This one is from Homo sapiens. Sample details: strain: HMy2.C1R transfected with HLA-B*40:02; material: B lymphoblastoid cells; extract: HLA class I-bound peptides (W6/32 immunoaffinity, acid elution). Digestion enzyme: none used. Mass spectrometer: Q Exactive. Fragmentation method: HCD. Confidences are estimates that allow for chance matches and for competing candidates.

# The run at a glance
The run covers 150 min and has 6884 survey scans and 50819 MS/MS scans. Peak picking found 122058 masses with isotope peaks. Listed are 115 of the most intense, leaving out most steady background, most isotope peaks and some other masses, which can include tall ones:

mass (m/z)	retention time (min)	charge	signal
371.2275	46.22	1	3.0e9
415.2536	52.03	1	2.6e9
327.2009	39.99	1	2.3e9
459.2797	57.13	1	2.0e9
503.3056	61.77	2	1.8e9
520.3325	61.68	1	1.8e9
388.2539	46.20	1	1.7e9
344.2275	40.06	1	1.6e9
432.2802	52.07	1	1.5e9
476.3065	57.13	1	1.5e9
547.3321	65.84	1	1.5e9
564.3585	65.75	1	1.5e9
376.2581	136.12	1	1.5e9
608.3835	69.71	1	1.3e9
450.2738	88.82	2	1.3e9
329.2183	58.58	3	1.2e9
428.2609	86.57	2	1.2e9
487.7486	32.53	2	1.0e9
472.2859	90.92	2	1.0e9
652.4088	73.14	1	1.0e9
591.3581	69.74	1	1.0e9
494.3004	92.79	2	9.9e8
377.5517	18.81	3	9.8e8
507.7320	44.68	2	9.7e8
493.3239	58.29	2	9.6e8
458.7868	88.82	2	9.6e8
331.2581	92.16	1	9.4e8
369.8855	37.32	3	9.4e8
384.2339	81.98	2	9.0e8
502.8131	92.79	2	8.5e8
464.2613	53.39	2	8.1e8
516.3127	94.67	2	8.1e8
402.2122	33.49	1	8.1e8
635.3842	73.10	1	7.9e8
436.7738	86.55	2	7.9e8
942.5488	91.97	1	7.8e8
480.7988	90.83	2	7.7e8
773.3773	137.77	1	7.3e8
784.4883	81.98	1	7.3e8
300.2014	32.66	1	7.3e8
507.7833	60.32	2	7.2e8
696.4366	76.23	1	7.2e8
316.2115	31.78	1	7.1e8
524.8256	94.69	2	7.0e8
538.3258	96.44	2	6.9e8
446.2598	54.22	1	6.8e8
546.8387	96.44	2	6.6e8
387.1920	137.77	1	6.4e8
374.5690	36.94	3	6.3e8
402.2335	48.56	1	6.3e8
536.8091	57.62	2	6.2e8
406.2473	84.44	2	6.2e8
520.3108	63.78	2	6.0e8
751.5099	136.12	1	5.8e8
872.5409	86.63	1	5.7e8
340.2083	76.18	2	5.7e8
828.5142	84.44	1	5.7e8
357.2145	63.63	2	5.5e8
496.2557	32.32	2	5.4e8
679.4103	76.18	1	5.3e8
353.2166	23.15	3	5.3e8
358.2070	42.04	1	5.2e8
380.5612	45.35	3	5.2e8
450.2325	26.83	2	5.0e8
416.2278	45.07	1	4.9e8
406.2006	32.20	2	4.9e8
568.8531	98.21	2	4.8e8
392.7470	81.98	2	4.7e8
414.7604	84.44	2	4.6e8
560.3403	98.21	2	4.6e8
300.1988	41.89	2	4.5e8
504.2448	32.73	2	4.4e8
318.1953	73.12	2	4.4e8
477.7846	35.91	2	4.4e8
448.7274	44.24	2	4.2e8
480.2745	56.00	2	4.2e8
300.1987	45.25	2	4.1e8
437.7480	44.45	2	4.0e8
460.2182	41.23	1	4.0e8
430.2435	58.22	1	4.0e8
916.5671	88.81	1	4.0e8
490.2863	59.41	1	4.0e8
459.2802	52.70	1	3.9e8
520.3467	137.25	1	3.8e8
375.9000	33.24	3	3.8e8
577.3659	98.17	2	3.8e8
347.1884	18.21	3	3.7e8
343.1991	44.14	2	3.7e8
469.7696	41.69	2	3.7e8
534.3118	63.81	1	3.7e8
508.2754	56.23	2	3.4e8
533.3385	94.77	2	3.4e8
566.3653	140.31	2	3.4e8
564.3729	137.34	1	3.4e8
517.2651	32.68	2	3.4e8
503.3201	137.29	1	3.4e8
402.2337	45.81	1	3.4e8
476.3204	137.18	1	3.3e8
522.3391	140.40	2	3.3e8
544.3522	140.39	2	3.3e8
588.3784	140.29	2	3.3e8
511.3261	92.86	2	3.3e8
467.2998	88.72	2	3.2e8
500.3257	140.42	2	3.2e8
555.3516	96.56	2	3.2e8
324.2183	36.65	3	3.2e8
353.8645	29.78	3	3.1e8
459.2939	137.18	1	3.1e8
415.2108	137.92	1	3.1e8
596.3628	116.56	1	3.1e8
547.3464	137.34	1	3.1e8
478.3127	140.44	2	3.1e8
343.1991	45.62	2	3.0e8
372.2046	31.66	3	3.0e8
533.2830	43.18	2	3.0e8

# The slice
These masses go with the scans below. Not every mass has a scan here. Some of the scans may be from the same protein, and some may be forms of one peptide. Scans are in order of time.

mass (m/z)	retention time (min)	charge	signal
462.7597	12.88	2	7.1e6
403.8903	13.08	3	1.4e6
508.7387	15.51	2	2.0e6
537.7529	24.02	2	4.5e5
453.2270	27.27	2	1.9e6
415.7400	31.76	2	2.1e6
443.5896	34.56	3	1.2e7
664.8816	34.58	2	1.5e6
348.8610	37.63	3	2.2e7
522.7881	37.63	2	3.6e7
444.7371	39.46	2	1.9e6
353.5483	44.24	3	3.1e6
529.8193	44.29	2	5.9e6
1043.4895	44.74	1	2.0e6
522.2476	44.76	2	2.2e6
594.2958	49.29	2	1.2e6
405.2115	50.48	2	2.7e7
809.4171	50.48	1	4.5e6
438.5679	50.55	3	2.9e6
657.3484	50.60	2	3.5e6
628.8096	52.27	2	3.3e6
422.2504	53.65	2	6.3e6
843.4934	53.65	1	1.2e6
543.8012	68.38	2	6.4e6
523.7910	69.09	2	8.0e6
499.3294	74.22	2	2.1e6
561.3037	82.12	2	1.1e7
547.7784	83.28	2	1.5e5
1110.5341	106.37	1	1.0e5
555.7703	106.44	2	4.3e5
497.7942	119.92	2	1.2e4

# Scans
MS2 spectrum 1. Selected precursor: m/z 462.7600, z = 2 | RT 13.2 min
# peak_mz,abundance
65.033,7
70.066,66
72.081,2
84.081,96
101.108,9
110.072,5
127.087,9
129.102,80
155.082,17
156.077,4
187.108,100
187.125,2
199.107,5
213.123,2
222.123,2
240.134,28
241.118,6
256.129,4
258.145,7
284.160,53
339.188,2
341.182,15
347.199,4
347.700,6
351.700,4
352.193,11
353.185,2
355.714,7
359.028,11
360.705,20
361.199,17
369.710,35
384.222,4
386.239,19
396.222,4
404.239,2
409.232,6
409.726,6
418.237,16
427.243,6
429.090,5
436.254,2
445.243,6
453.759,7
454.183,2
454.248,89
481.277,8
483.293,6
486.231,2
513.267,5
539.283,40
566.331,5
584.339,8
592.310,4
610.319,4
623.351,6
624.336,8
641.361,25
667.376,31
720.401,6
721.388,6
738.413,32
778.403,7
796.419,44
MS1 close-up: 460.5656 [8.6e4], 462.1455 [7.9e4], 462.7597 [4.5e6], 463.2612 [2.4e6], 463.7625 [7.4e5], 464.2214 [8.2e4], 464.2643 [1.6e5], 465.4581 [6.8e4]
Ions assigned: 70.066 imm P, 84.081 imm K-NH3, 101.108 a1, 127.087 internal GP-CO, 155.082 internal GP, 187.108 y2, 199.107 internal PT, 240.134 b2-H2O, 241.118 b2-NH3, 256.129 internal PTG, 258.145 b2, 284.160 y3, 341.182 y4, 360.705 b7-H2O++, 361.199 b7-NH3++, 369.710 b7++, 384.222 internal KPTG, 386.239 b3, 409.232 b8-H2O++, 409.726 b8-NH3++, 418.237 b8++, 453.759 precursor-H2O++, 454.248 precursor-NH3++, 483.293 b4, 539.283 y6, 566.331 b5-H2O, 584.339 b5, 623.351 b6-H2O, 624.336 b6-NH3, 641.361 b6, 667.376 y7, 720.401 b7-H2O, 721.388 b7-NH3, 738.413 b7, 778.403 y8-H2O, 796.419 y8
Leading candidate: KEKPTGPPA (prob. 0.99)

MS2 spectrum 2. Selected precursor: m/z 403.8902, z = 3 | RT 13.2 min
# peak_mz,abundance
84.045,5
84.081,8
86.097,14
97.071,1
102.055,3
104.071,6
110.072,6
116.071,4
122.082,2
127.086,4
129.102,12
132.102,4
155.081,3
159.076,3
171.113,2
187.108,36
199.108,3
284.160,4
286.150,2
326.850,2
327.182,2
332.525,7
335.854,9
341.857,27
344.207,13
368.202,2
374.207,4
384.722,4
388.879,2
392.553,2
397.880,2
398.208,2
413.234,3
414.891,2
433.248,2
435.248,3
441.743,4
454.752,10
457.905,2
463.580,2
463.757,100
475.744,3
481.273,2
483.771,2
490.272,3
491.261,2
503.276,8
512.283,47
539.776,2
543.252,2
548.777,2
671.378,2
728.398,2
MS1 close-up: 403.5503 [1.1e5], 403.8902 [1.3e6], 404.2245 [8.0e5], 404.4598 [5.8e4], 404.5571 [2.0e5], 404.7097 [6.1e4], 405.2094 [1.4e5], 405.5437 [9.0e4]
Compared with scan 1, the neutral mass is about 285.14 Da heavier. The peaks in common include scan 1's y2 and y3. Shifted by that mass, divided by the ion's charge: that scan's b3 to 671.378 (b5 here), b7++ to 512.283 (b9++ here).
Ions assigned: 84.045 imm E-H2O, 84.081 imm K-NH3, 102.055 imm E, 127.086 internal GP-CO, 155.081 internal GP, 159.076 internal TG, 171.113 internal PT-CO, 187.108 y2, 199.108 internal PT, 284.160 y3, 286.150 b2, 384.722 b6++, 435.248 b7++, 454.752 b8-H2O++, 463.757 b8++, 503.276 b9-H2O++, 512.283 b9++, 671.378 b5
Leading candidate: REKEKPTGPPA (prob. 0.98)

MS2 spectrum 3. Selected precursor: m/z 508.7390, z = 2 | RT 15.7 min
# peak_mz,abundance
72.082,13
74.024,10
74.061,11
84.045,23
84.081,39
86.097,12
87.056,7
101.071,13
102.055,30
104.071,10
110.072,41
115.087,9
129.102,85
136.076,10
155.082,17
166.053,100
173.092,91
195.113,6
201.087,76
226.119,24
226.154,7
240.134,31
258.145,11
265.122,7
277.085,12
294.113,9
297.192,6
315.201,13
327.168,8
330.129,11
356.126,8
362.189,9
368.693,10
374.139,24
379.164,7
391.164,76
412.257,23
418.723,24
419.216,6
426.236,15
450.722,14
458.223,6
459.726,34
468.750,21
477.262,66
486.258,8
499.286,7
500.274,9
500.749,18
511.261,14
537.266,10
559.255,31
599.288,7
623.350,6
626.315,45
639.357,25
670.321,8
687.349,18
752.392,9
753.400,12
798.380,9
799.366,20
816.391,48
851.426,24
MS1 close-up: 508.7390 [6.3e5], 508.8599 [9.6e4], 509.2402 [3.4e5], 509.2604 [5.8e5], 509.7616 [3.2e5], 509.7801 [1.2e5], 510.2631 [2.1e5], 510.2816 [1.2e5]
Ions assigned: 84.045 imm E-H2O, 84.081 imm K-NH3, 101.071 imm Q, 102.055 imm E, 166.053 y1, 173.092 a2, 201.087 b2, 226.119 internal PQ, 226.154 internal KP, 240.134 internal EK-H2O, 258.145 internal EK, 277.085 y2-NH3, 294.113 y2, 297.192 internal KPA, 327.168 y3-CH4SO, 330.129 b3, 362.189 b7++, 374.139 y3-NH3, 391.164 y3, 426.236 internal EKPA, 458.223 b4, 537.266 b5-H2O, 559.255 y5, 623.350 y6-CH4SO, 626.315 b6, 670.321 y6-NH3, 687.349 y6, 752.392 y7-CH4SO, 798.380 y7-H2O, 799.366 y7-NH3, 816.391 y7, 851.426 b8
Leading candidate: AEEKPAPQM[+15.9949] (prob. 0.99)

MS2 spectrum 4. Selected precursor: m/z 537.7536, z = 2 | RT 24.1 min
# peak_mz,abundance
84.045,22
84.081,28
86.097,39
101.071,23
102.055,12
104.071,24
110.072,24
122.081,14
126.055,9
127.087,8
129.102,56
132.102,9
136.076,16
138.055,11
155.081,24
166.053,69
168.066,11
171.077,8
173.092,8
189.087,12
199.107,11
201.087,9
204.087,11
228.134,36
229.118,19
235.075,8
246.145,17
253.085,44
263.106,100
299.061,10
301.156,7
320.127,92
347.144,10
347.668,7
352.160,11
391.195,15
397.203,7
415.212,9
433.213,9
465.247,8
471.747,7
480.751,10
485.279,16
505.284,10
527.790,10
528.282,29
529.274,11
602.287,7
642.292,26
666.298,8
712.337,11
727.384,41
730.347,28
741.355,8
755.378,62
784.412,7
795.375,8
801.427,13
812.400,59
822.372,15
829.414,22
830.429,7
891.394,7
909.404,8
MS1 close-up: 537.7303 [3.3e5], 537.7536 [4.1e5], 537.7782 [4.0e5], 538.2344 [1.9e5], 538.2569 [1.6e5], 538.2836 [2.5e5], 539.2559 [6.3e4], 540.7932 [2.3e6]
Ions assigned: 84.045 imm E-H2O, 86.097 imm L/I, 101.071 imm Q, 102.055 imm E, 166.053 y1, 199.107 y2-CH4SO, 263.106 y2, 320.127 y3, 433.213 y4, 642.292 b5, 727.384 a6, 755.378 b6, 795.375 b7-NH3, 812.400 b7
Leading candidate: RENNQIGPM[+15.9949] (prob. 0.99)

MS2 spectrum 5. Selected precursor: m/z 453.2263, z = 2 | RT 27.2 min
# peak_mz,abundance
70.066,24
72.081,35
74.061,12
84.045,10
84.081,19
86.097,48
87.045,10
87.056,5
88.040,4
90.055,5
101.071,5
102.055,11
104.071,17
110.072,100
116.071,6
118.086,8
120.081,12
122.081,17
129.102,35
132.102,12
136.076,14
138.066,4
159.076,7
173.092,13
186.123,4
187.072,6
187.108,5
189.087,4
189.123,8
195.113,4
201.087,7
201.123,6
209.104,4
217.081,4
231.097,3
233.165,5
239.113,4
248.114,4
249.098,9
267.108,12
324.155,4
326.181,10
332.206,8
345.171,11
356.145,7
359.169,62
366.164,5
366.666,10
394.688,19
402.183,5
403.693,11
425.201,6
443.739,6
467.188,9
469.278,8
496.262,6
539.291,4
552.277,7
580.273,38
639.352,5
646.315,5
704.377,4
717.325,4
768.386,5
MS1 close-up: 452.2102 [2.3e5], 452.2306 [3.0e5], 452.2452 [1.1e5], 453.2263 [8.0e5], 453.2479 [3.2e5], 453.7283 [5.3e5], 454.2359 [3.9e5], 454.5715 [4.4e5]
Ions assigned: 72.081 imm V, 84.045 imm E-H2O, 86.097 imm L/I, 102.055 imm E, 110.072 imm H, 118.086 y1, 173.092 internal EA-CO, 189.123 y2, 201.087 internal EA, 209.104 internal HA, 239.113 a2, 249.098 b2-H2O, 267.108 b2, 326.181 y3, 359.169 b6++, 394.688 b7++, 467.188 b4, 552.277 a5, 580.273 b5, 639.352 y6, 717.325 b6, 768.386 y7
Leading candidate: HEEAIHAV (prob. 0.99)

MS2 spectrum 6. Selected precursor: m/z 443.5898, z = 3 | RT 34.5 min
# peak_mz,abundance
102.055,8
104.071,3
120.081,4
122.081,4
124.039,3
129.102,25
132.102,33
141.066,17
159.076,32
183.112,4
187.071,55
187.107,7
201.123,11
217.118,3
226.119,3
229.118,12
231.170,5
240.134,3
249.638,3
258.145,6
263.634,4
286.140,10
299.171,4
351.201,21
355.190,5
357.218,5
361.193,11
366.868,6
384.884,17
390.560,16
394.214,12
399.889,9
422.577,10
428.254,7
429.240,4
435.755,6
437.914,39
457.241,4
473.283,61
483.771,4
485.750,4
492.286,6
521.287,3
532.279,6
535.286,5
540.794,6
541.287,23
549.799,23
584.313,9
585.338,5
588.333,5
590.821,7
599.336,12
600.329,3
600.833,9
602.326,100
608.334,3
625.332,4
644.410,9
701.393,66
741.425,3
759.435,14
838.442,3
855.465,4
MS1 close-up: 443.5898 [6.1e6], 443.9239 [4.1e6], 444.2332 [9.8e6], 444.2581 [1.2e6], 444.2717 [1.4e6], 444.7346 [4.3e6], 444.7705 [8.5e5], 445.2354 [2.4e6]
Ions assigned: 102.055 imm E, 132.102 y1, 231.170 y2, 240.134 b2-H2O, 258.145 b2, 263.634 b4-NH3++, 437.914 precursor-NH3+++, 457.241 internal VNKD, 483.771 b8-NH3++, 492.286 b8++, 540.794 b9-H2O++, 541.287 b9-NH3++, 549.799 b9++, 588.333 y5, 590.821 b10-NH3++, 599.336 b10++, 600.833 y10++, 625.332 b5-NH3, 741.425 b6, 838.442 b7-NH3, 855.465 b7
Leading candidate: KEREVVNKDVL (prob. 0.99)

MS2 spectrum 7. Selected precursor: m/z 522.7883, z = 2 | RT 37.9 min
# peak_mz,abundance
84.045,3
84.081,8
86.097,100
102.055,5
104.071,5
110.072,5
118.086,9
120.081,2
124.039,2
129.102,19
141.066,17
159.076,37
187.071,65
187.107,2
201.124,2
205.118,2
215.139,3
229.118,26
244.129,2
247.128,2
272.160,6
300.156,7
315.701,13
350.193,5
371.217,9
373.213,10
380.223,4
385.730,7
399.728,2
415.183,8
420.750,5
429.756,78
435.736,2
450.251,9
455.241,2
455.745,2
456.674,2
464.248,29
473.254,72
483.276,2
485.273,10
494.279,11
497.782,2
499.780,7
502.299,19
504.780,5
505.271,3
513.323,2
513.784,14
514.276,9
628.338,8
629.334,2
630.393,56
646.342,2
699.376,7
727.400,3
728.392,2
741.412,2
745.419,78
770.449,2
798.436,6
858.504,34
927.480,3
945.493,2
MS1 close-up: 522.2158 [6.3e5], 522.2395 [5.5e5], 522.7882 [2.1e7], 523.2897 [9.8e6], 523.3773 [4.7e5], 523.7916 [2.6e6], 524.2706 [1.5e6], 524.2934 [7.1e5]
Ions assigned: 84.045 imm E-H2O, 84.081 imm K-NH3, 86.097 imm L/I, 102.055 imm E, 118.086 y1, 159.076 a2, 187.071 b2, 229.118 y2-H2O, 244.129 internal DK, 247.128 y2, 272.160 a3, 300.156 b3, 315.701 y5++, 350.193 b6++, 373.213 y6++, 399.728 b7++, 415.183 b4, 420.750 y7-H2O++, 429.756 y7++, 455.241 b8-H2O++, 464.248 b8++, 485.273 y4-NH3, 494.279 y8++, 502.299 y4, 513.784 precursor-H2O++, 514.276 precursor-NH3++, 630.393 y5, 699.376 b6, 728.392 y6-NH3, 745.419 y6, 858.504 y7, 927.480 b8
Leading candidate: GEIDKRVEV (prob. 0.99)

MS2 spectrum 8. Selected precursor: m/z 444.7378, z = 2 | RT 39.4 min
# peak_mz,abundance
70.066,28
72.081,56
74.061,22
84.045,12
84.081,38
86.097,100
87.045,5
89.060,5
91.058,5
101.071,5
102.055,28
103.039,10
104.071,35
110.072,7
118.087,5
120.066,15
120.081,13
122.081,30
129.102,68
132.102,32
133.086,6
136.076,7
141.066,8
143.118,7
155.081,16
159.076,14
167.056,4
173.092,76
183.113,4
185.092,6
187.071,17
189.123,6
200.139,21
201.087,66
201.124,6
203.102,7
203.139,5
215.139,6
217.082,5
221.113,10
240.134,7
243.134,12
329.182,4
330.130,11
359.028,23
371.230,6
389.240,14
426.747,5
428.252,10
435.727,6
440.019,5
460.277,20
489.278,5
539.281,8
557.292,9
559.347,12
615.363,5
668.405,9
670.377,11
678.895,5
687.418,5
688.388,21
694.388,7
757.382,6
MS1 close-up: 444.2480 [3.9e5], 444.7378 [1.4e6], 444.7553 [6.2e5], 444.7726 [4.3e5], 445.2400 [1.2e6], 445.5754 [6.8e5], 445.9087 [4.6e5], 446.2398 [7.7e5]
Ions assigned: 72.081 imm V, 84.045 imm E-H2O, 84.081 imm K-NH3, 86.097 imm L/I, 102.055 imm E, 132.102 y1, 173.092 a2, 200.139 internal AK, 201.087 b2, 243.134 y2-H2O, 329.182 internal AKE, 330.130 b3, 371.230 y3-H2O, 389.240 y3, 428.252 internal EVAK, 435.727 precursor-H2O++, 460.277 y4, 559.347 y5, 670.377 y6-H2O, 688.388 y6
Leading candidate: AEEVAKEL (prob. 0.99)

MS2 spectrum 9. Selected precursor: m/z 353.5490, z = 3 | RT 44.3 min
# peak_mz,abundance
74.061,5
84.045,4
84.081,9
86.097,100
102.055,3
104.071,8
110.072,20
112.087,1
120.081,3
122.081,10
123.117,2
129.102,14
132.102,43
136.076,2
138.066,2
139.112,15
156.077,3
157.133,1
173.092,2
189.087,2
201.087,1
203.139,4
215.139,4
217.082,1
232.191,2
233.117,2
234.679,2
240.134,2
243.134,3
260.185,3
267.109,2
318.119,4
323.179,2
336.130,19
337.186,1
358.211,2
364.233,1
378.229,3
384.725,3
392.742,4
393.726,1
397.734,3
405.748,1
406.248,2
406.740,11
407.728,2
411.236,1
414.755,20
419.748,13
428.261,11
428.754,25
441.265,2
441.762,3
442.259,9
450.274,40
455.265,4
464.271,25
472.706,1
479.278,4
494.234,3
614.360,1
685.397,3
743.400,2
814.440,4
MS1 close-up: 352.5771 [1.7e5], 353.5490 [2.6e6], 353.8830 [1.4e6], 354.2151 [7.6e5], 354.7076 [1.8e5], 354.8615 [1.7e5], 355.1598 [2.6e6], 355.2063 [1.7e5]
Ions assigned: 74.061 imm T, 84.045 imm E-H2O, 86.097 imm L/I, 102.055 imm E, 112.087 imm R-NH3, 132.102 y1, 173.092 internal TA, 203.139 y2, 378.229 b6++, 419.748 b7-H2O++, 428.754 b7++, 455.265 b8-H2O++, 464.271 b8++
Leading candidate: RERLVTTAL (prob. 0.99)

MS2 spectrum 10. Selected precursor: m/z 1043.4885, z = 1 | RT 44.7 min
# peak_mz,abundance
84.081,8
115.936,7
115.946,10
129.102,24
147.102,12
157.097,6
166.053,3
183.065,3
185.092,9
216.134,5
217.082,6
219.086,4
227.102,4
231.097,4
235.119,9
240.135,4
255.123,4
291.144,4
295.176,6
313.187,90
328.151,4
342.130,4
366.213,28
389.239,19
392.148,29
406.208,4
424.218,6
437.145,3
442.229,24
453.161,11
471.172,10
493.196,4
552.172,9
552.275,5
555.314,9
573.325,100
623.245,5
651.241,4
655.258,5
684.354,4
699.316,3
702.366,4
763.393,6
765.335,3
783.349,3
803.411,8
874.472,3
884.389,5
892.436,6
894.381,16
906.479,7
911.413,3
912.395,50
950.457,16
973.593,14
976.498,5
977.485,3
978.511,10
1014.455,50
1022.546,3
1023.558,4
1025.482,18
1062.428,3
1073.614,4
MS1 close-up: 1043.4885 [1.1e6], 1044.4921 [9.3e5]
Ions assigned: 84.081 imm K-NH3, 295.176 internal PSK-H2O, 313.187 internal PSK, 328.151 internal TEP, 342.130 b3, 389.239 y3, 442.229 internal EPSK, 453.161 b4-H2O, 471.172 b4, 555.314 y5-H2O, 573.325 y5, 655.258 b6, 684.354 y6-H2O, 702.366 y6, 765.335 b7-H2O, 783.349 b7, 803.411 y7, 894.381 b8-H2O, 912.395 b8, 1025.482 precursor-H2O
Leading candidate: [-17.0265]-QETEPSKEL (prob. 0.99)

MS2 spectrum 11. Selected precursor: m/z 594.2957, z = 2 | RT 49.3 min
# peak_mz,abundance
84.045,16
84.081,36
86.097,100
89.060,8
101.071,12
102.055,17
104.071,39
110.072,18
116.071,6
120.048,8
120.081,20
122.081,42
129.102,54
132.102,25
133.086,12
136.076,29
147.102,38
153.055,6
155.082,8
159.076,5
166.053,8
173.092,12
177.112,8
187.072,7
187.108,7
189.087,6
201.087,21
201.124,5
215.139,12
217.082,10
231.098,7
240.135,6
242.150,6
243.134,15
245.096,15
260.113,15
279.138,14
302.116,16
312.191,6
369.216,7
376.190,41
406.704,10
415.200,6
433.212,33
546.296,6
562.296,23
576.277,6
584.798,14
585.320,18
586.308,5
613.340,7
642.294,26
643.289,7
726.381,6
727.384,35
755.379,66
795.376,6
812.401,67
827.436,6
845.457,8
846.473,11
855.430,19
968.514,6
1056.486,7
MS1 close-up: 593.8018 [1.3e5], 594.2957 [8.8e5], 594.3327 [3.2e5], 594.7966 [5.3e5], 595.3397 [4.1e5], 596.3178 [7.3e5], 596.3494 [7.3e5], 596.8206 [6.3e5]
Relative to scan 4, this peptide measures about 113.08 Da heavier. Shared peaks include scan 4's b5, b6 and b7. Moved by the same mass: that scan's y1 to 279.138 (y2 here), y2 to 376.190 (y3 here), y3 to 433.212 (y4 here), y4 to 546.296 (y5 here).
Ions assigned: 84.045 imm E-H2O, 86.097 imm L/I, 101.071 imm Q, 102.055 imm E, 132.102 y1, 215.139 y2-CH4SO, 279.138 y2, 302.116 internal GPM[+15.9949], 312.191 y3-CH4SO, 369.216 y4-CH4SO, 376.190 y3, 406.704 b7++, 415.200 y4-H2O, 433.212 y4, 546.296 y5, 562.296 precursor-CH4SO++, 642.294 b5, 727.384 a6, 755.379 b6, 795.376 b7-NH3, 812.401 b7, 1056.486 b9
Leading candidate: RENNQIGPM[+15.9949]L (prob. 0.99)

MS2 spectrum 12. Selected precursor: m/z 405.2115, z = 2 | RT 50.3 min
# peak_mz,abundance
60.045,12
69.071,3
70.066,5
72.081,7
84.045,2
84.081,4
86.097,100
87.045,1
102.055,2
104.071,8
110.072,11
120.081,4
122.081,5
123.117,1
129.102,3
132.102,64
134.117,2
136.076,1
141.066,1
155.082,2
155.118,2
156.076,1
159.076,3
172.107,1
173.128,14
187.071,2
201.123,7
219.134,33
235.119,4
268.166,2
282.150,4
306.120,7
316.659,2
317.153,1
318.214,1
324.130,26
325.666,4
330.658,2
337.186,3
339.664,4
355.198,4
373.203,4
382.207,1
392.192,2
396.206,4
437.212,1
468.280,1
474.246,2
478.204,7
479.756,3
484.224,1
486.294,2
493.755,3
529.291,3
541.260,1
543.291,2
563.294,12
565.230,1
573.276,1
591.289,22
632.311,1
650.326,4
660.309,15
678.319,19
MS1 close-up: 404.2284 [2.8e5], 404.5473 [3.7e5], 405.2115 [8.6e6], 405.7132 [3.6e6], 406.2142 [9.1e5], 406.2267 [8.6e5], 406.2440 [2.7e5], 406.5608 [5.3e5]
Ions assigned: 60.045 imm S, 70.066 imm P, 84.045 imm E-H2O, 86.097 imm L/I, 102.055 imm E, 110.072 imm H, 132.102 y1, 155.082 internal PG, 159.076 a2, 187.071 b2, 201.123 y2-H2O, 219.134 y2, 235.119 internal HP, 268.166 internal PGL, 306.120 b3-H2O, 324.130 b3, 330.658 b7-H2O++, 339.664 b7++, 355.198 internal PGLS, 396.206 precursor-H2O++, 468.280 y5-H2O, 478.204 b5, 486.294 y5, 563.294 a6, 573.276 b6-H2O, 591.289 b6, 650.326 a7, 660.309 b7-H2O, 678.319 b7
Leading candidate: GEHPGLSI (prob. 0.98)

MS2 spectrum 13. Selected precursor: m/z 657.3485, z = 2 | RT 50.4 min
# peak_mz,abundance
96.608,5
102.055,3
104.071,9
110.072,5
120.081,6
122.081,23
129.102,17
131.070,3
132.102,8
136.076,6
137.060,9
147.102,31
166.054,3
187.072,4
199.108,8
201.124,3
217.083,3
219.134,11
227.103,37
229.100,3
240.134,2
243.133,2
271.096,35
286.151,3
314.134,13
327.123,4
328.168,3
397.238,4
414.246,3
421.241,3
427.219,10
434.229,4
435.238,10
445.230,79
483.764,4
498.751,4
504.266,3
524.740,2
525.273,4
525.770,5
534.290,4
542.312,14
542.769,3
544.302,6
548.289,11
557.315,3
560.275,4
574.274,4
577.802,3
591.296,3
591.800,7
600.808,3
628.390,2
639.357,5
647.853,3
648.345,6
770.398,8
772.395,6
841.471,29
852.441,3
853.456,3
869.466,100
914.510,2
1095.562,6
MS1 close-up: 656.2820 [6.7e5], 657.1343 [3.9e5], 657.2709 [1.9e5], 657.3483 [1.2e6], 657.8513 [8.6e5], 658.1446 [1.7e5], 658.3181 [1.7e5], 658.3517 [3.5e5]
Ions assigned: 102.055 imm E, 132.102 y1, 199.108 internal PE-CO, 201.124 y2-H2O, 217.083 internal ES, 219.134 y2, 227.103 internal PE, 229.100 internal PM, 286.151 b2, 314.134 internal PES, 328.168 internal PMV, 414.246 b3, 427.219 y4-H2O, 435.238 b7++, 445.230 y4, 483.764 b8++, 525.273 b4-NH3, 544.302 y5, 548.289 b9++, 591.800 b10++, 639.357 b5, 648.345 precursor-H2O++, 770.398 b6, 772.395 y7, 841.471 a7, 852.441 b7-NH3, 869.466 b7, 1095.562 b9
Leading candidate: REKQPMVPESL (prob. 0.99)

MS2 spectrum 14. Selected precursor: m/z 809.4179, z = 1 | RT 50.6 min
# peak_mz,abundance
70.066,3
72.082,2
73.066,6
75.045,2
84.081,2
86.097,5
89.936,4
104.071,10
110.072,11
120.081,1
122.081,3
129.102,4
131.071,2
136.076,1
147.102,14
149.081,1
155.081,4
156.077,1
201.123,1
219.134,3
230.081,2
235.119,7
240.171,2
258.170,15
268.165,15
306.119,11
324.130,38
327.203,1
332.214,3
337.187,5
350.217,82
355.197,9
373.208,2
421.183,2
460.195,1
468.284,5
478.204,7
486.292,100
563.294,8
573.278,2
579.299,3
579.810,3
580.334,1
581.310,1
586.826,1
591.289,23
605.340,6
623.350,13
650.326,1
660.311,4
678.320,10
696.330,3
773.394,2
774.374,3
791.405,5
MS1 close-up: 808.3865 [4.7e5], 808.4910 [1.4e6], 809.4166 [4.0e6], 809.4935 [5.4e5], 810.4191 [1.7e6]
Same neutral mass as scan 12, at another charge and at about the same time. Recurring here: that scan's b3, b5, b6, b7, y2 and y5.
Ions assigned: 70.066 imm P, 86.097 imm L/I, 110.072 imm H, 155.081 internal PG, 201.123 y2-H2O, 219.134 y2, 235.119 internal HP, 268.165 internal PGL, 324.130 b3, 332.214 y3, 355.197 internal PGLS, 421.183 b4, 460.195 b5-H2O, 468.284 y5-H2O, 478.204 b5, 486.292 y5, 563.294 a6, 573.278 b6-H2O, 591.289 b6, 605.340 y6-H2O, 623.350 y6, 650.326 a7, 660.311 b7-H2O, 678.320 b7, 791.405 precursor-H2O
Leading candidate: GEHPGLSI (prob. 0.99)

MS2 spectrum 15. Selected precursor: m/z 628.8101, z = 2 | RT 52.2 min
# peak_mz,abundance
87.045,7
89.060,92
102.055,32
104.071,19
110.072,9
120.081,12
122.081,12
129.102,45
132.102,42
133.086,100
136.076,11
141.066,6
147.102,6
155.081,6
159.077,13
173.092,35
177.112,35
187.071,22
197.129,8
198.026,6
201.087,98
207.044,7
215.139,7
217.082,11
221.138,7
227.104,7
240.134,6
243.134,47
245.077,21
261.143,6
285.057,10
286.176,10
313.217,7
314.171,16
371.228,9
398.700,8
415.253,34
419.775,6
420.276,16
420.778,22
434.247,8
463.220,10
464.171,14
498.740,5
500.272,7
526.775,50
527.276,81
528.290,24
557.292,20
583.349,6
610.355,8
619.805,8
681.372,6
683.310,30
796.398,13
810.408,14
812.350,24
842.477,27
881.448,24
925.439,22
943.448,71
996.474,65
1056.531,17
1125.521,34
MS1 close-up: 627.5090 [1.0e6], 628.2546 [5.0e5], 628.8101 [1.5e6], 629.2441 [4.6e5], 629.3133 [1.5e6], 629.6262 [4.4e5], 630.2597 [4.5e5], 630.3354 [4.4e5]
Ions assigned: 102.055 imm E, 132.102 y1, 173.092 a2, 201.087 b2, 243.134 y2-H2O, 261.143 y2, 286.176 a3, 314.171 b3, 463.220 y8-H2O++, 498.740 b9++, 619.805 precursor-H2O++, 681.372 b6, 683.310 internal PRNEAD, 810.408 b7, 881.448 b8, 925.439 y8-H2O, 943.448 y8, 996.474 b9, 1056.531 y9, 1125.521 b10
Leading candidate: AELPRNEADEL (prob. 0.99)

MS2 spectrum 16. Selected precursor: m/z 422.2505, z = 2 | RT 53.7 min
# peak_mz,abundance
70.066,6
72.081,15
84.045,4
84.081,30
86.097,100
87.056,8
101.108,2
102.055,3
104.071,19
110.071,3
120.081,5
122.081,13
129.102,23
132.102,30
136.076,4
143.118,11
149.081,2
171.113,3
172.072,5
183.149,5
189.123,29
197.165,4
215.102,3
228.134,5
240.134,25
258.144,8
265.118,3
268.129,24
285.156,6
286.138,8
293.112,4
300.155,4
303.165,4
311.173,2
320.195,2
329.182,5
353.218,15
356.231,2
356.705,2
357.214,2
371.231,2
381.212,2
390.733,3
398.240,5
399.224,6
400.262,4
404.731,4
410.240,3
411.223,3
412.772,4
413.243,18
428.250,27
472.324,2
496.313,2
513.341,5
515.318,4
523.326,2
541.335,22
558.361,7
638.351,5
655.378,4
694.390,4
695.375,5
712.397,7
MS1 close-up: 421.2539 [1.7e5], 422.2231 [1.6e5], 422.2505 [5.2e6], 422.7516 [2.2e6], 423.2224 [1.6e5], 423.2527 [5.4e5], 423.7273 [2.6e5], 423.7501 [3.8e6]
Ions assigned: 72.081 imm V, 84.045 imm E-H2O, 84.081 imm K-NH3, 86.097 imm L/I, 87.056 imm N, 101.108 a1, 102.055 imm E, 132.102 y1, 171.113 y2-H2O, 172.072 internal NG, 189.123 y2, 228.134 internal LN, 240.134 b2-H2O, 258.144 b2, 285.156 y3-H2O, 286.138 y3-NH3, 300.155 internal EAV, 303.165 y3, 311.173 b3-H2O, 329.182 b3, 356.705 b7++, 398.240 y4-H2O, 399.224 y4-NH3, 410.240 b4-H2O, 411.223 b4-NH3, 413.243 precursor-H2O++, 428.250 b4, 513.341 a5, 515.318 y5, 523.326 b5-H2O, 541.335 b5, 638.351 b6-NH3, 655.378 b6, 694.390 b7-H2O, 695.375 b7-NH3, 712.397 b7
Leading candidate: KEAVLNGL (prob. 0.99)

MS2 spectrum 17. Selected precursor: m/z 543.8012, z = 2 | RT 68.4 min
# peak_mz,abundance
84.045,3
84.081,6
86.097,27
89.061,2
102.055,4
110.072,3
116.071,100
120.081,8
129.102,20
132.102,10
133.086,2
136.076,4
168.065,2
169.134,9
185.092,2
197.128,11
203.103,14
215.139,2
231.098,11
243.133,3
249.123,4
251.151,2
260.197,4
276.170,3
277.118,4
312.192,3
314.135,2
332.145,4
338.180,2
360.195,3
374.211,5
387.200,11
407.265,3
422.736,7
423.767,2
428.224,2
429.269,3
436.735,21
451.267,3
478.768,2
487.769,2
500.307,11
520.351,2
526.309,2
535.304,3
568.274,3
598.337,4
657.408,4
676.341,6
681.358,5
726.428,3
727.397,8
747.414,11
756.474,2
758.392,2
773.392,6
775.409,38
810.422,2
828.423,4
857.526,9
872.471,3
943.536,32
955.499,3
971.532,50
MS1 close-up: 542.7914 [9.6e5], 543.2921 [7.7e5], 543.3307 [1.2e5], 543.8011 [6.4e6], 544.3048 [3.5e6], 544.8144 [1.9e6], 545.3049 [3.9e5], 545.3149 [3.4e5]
Ions assigned: 84.045 imm E-H2O, 86.097 imm L/I, 102.055 imm E, 116.071 y1, 136.076 imm Y, 197.128 y2-H2O, 215.139 y2, 312.192 y3, 428.224 b7-NH3++, 436.735 b7++, 676.341 b5, 747.414 a6, 775.409 b6, 943.536 a8, 971.532 b8
Leading candidate: YERINVPVP (prob. 0.95)

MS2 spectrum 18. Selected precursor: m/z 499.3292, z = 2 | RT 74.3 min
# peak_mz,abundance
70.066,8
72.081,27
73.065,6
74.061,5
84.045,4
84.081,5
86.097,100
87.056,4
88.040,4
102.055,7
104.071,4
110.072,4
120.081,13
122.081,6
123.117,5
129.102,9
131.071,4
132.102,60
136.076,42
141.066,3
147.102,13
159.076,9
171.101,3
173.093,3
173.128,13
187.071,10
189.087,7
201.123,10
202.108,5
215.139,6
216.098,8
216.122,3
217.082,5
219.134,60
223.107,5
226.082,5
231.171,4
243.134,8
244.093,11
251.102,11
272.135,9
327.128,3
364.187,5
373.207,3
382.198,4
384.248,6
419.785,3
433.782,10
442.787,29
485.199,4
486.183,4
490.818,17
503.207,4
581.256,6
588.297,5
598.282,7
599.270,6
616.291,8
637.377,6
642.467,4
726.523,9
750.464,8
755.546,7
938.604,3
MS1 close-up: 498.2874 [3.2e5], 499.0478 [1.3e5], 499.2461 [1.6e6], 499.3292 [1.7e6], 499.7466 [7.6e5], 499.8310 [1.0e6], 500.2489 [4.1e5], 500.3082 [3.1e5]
Ions assigned: none
Leading candidate: no confident match

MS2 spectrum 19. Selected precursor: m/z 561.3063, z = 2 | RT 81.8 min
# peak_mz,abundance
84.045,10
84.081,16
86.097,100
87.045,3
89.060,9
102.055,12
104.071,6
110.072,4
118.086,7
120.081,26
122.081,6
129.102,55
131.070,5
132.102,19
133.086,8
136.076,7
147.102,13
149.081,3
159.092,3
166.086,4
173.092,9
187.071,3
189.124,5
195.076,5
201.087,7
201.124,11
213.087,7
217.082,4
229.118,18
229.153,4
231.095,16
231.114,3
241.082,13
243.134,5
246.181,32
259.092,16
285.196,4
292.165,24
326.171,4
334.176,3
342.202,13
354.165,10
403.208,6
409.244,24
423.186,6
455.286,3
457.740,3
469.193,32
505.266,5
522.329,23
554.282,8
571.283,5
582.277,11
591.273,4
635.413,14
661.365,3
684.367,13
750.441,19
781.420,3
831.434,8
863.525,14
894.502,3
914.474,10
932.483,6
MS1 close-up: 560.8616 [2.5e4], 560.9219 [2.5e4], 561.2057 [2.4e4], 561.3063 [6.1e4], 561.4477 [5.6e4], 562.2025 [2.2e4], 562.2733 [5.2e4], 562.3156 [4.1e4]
Ions assigned: 84.045 imm E-H2O, 84.081 imm K-NH3, 86.097 imm L/I, 102.055 a1, 118.086 y1, 136.076 imm Y, 201.124 internal LD-CO, 229.118 internal LD, 229.153 y2-NH3, 231.095 a2, 241.082 b2-H2O, 243.134 internal EL, 246.181 y2, 259.092 b2, 292.165 internal YK, 342.202 internal LDI, 354.165 b3-H2O, 409.244 y3, 455.286 internal LDII, 469.193 b4-H2O, 505.266 internal DIIY, 522.329 y4, 582.277 b5-H2O, 635.413 y5, 750.441 y6, 863.525 y7
Leading candidate: EELDIIYKV (prob. 0.99)

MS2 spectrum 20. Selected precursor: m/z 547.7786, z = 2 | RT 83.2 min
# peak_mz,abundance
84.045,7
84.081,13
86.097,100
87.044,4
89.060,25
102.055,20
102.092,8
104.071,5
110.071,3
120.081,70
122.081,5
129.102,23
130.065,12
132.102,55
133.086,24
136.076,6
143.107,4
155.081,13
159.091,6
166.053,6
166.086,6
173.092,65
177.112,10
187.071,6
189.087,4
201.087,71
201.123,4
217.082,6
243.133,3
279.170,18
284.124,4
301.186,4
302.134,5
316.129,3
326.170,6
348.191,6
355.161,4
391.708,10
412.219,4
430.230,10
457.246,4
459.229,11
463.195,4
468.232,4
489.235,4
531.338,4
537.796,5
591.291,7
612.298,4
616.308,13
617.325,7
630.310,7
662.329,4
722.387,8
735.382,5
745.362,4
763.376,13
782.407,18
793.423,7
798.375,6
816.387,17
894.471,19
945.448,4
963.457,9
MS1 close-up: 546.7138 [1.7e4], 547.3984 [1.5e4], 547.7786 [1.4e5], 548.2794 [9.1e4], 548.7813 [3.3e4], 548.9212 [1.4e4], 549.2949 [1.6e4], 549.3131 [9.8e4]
Ions assigned: 84.045 imm E-H2O, 84.081 imm K-NH3, 86.097 imm L/I, 102.055 imm E, 120.081 imm F, 132.102 y1, 159.091 imm W, 173.092 a2, 201.087 b2, 279.170 y2, 284.124 b3-H2O, 301.186 internal TAK, 302.134 b3, 316.129 internal EW, 355.161 b4-H2O, 430.230 internal ETAK, 463.195 internal EWF, 591.291 internal KEWF, 612.298 b6-H2O, 630.310 b6, 722.387 y5, 793.423 y6, 798.375 b7-H2O, 816.387 b7, 894.471 y7, 945.448 b8-H2O, 963.457 b8
Leading candidate: AETAKEWFL (prob. 0.99)

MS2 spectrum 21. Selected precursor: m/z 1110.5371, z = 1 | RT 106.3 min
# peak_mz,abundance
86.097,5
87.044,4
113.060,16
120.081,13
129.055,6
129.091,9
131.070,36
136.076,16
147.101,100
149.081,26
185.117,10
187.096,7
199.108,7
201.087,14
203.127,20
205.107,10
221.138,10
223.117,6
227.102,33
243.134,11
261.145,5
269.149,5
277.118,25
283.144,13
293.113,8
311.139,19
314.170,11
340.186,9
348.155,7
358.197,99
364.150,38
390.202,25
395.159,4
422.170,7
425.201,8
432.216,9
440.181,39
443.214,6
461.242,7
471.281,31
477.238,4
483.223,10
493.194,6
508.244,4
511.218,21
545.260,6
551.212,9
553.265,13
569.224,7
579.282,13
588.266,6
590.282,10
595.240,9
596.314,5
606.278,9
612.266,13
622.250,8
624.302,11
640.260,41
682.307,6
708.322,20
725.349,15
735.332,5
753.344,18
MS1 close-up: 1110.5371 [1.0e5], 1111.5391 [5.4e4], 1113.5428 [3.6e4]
Ions assigned: 86.097 imm L/I, 120.081 imm F, 136.076 imm Y, 201.087 b2, 243.134 y2-H2O, 261.145 y2, 340.186 y3-H2O, 358.197 y3, 364.150 b3, 390.202 internal FEL, 422.170 internal EYF-H2O, 440.181 internal EYF, 471.281 y4, 483.223 a4, 511.218 b4, 553.265 internal YFEL, 569.224 internal EYFE, 612.266 a5, 622.250 b5-H2O, 640.260 b5, 725.349 a6, 735.332 b6-H2O, 753.344 b6
Leading candidate: AEYFELPEL (prob. 0.99)

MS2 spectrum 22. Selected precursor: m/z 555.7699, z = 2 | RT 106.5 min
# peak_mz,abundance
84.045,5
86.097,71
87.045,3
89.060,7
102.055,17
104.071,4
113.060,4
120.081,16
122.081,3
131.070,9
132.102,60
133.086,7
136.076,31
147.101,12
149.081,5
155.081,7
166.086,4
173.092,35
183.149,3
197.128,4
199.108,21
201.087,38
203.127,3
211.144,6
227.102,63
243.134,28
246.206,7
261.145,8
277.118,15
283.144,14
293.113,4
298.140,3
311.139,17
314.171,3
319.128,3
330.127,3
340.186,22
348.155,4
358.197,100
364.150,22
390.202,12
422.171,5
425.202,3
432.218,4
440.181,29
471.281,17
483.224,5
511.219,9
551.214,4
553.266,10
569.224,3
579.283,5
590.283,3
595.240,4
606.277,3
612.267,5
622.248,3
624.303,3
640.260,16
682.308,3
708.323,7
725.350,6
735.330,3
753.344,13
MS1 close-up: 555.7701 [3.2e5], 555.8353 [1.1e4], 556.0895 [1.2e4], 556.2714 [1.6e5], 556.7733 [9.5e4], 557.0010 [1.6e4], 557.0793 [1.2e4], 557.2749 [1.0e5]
The same neutral mass as scan 21, in a different charge state and at about the same time. Recurring here: scan 21's b2, b3, b4, b5, b6, y2, y3 and y4.
Ions assigned: 84.045 imm E-H2O, 86.097 imm L/I, 102.055 imm E, 120.081 imm F, 132.102 y1, 136.076 imm Y, 173.092 a2, 183.149 internal LP-CO, 199.108 internal PE-CO, 201.087 b2, 211.144 internal LP, 227.102 internal PE, 243.134 y2-H2O, 261.145 y2, 277.118 internal FE, 283.144 internal YF-CO, 293.113 internal EY, 311.139 internal YF, 340.186 y3-H2O, 358.197 y3, 364.150 b3, 390.202 internal FEL, 422.171 internal EYF-H2O, 440.181 internal EYF, 471.281 y4, 483.224 a4, 511.219 b4, 553.266 internal YFEL, 569.224 internal EYFE, 612.267 a5, 622.248 b5-H2O, 640.260 b5, 725.350 a6, 735.330 b6-H2O, 753.344 b6
Leading candidate: AEYFELPEL (prob. 0.99)

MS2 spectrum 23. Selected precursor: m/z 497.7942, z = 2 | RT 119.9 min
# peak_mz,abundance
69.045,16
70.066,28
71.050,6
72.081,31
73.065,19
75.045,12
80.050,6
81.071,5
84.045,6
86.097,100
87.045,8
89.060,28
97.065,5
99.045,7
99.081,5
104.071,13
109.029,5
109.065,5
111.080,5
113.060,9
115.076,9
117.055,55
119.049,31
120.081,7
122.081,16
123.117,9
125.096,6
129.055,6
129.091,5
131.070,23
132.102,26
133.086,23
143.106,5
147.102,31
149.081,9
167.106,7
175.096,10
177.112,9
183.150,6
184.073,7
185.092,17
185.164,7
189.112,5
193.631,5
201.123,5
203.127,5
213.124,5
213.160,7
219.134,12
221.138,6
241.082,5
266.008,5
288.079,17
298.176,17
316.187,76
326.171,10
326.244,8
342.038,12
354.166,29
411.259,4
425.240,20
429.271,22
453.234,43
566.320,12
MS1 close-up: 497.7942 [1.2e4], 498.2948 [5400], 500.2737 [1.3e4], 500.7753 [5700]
Ions assigned: 70.066 imm P, 72.081 imm V, 84.045 a1, 86.097 imm L/I, 132.102 y1, 185.092 internal PS, 185.164 internal IV-CO, 201.123 y2-H2O, 213.160 internal IV, 219.134 y2, 241.082 b2, 298.176 y3-H2O, 316.187 y3, 326.171 a3, 326.244 internal IVI, 354.166 b3, 411.259 y4-H2O, 425.240 a4, 429.271 y4, 453.234 b4, 566.320 b5
Leading candidate: [-17.0265]-QEIVILPSL (prob. 0.99)

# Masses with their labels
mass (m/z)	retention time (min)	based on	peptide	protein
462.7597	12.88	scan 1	KEKPTGPPA	AIF1
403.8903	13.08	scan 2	REKEKPTGPPA	AIF1
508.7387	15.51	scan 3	AEEKPAPQM[+15.9949]	FAM120A
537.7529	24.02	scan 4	RENNQIGPM[+15.9949]	ZNFX1
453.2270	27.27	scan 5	HEEAIHAV	STRN4
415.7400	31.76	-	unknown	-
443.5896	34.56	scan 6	KEREVVNKDVL	MCM7
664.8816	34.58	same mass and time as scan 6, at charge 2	KEREVVNKDVL	MCM7
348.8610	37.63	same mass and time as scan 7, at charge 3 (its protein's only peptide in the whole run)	GEIDKRVEV	CPEB4 (rests on one peptide)
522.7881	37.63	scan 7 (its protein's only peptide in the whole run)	GEIDKRVEV	CPEB4 (rests on one peptide)
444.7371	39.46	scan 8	AEEVAKEL	FAM120A
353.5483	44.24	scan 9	RERLVTTAL	CCPG1
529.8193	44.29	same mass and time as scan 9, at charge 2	RERLVTTAL	CCPG1
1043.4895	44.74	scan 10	[-17.0265]-QETEPSKEL	CCPG1
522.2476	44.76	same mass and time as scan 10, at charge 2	[-17.0265]-QETEPSKEL	CCPG1
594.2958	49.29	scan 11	RENNQIGPM[+15.9949]L	ZNFX1
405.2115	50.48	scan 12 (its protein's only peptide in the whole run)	GEHPGLSI	SP100 (or a close relative) (rests on one peptide)
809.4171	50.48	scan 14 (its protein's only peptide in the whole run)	GEHPGLSI	SP100 (or a close relative) (rests on one peptide)
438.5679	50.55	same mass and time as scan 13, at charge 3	REKQPMVPESL	MCM7
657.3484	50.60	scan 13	REKQPMVPESL	MCM7
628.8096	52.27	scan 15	AELPRNEADEL	APOL1
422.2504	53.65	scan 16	KEAVLNGL	ATP5MG
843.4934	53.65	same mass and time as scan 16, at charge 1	KEAVLNGL	ATP5MG
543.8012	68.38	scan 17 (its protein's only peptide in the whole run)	YERINVPVP	ITM2C (rests on one peptide)
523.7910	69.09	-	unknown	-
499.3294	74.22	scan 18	unknown	-
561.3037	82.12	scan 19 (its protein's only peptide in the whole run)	EELDIIYKV	DRG1 (rests on one peptide)
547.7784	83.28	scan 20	AETAKEWFL	GPI
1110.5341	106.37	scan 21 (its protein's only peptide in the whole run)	AEYFELPEL	KCTD12 (rests on one peptide)
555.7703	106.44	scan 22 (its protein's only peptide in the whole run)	AEYFELPEL	KCTD12 (rests on one peptide)
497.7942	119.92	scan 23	[-17.0265]-QEIVILPSL	SPAST

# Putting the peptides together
- Scans 1 and 2: 2 peptides of Allograft inflammatory factor 1 (AIF1, P55008). These scans cover residues 129-139 of its 147 residues.
- Scans 3 and 8: 2 peptides of Constitutive coactivator of PPAR-gamma-like protein 1 (FAM120A, Q9NZB2). These scans cover residues 1024-1031 and 1056-1064 of its 1118 residues.
- Scans 4 and 11: 2 peptides of NFX1-type zinc finger-containing protein 1 (ZNFX1, Q9P2E3). These scans cover residues 1251-1260 of its 1918 residues.
- Scans 6 and 13: 2 peptides of DNA replication licensing factor MCM7 (MCM7, P33993). These scans cover residues 89-99 and 567-577 of its 719 residues.
- Scans 9 and 10: 2 peptides of Cell cycle progression protein 1 (CCPG1, Q9ULG6). These scans cover residues 198-206 and 388-396 of its 757 residues.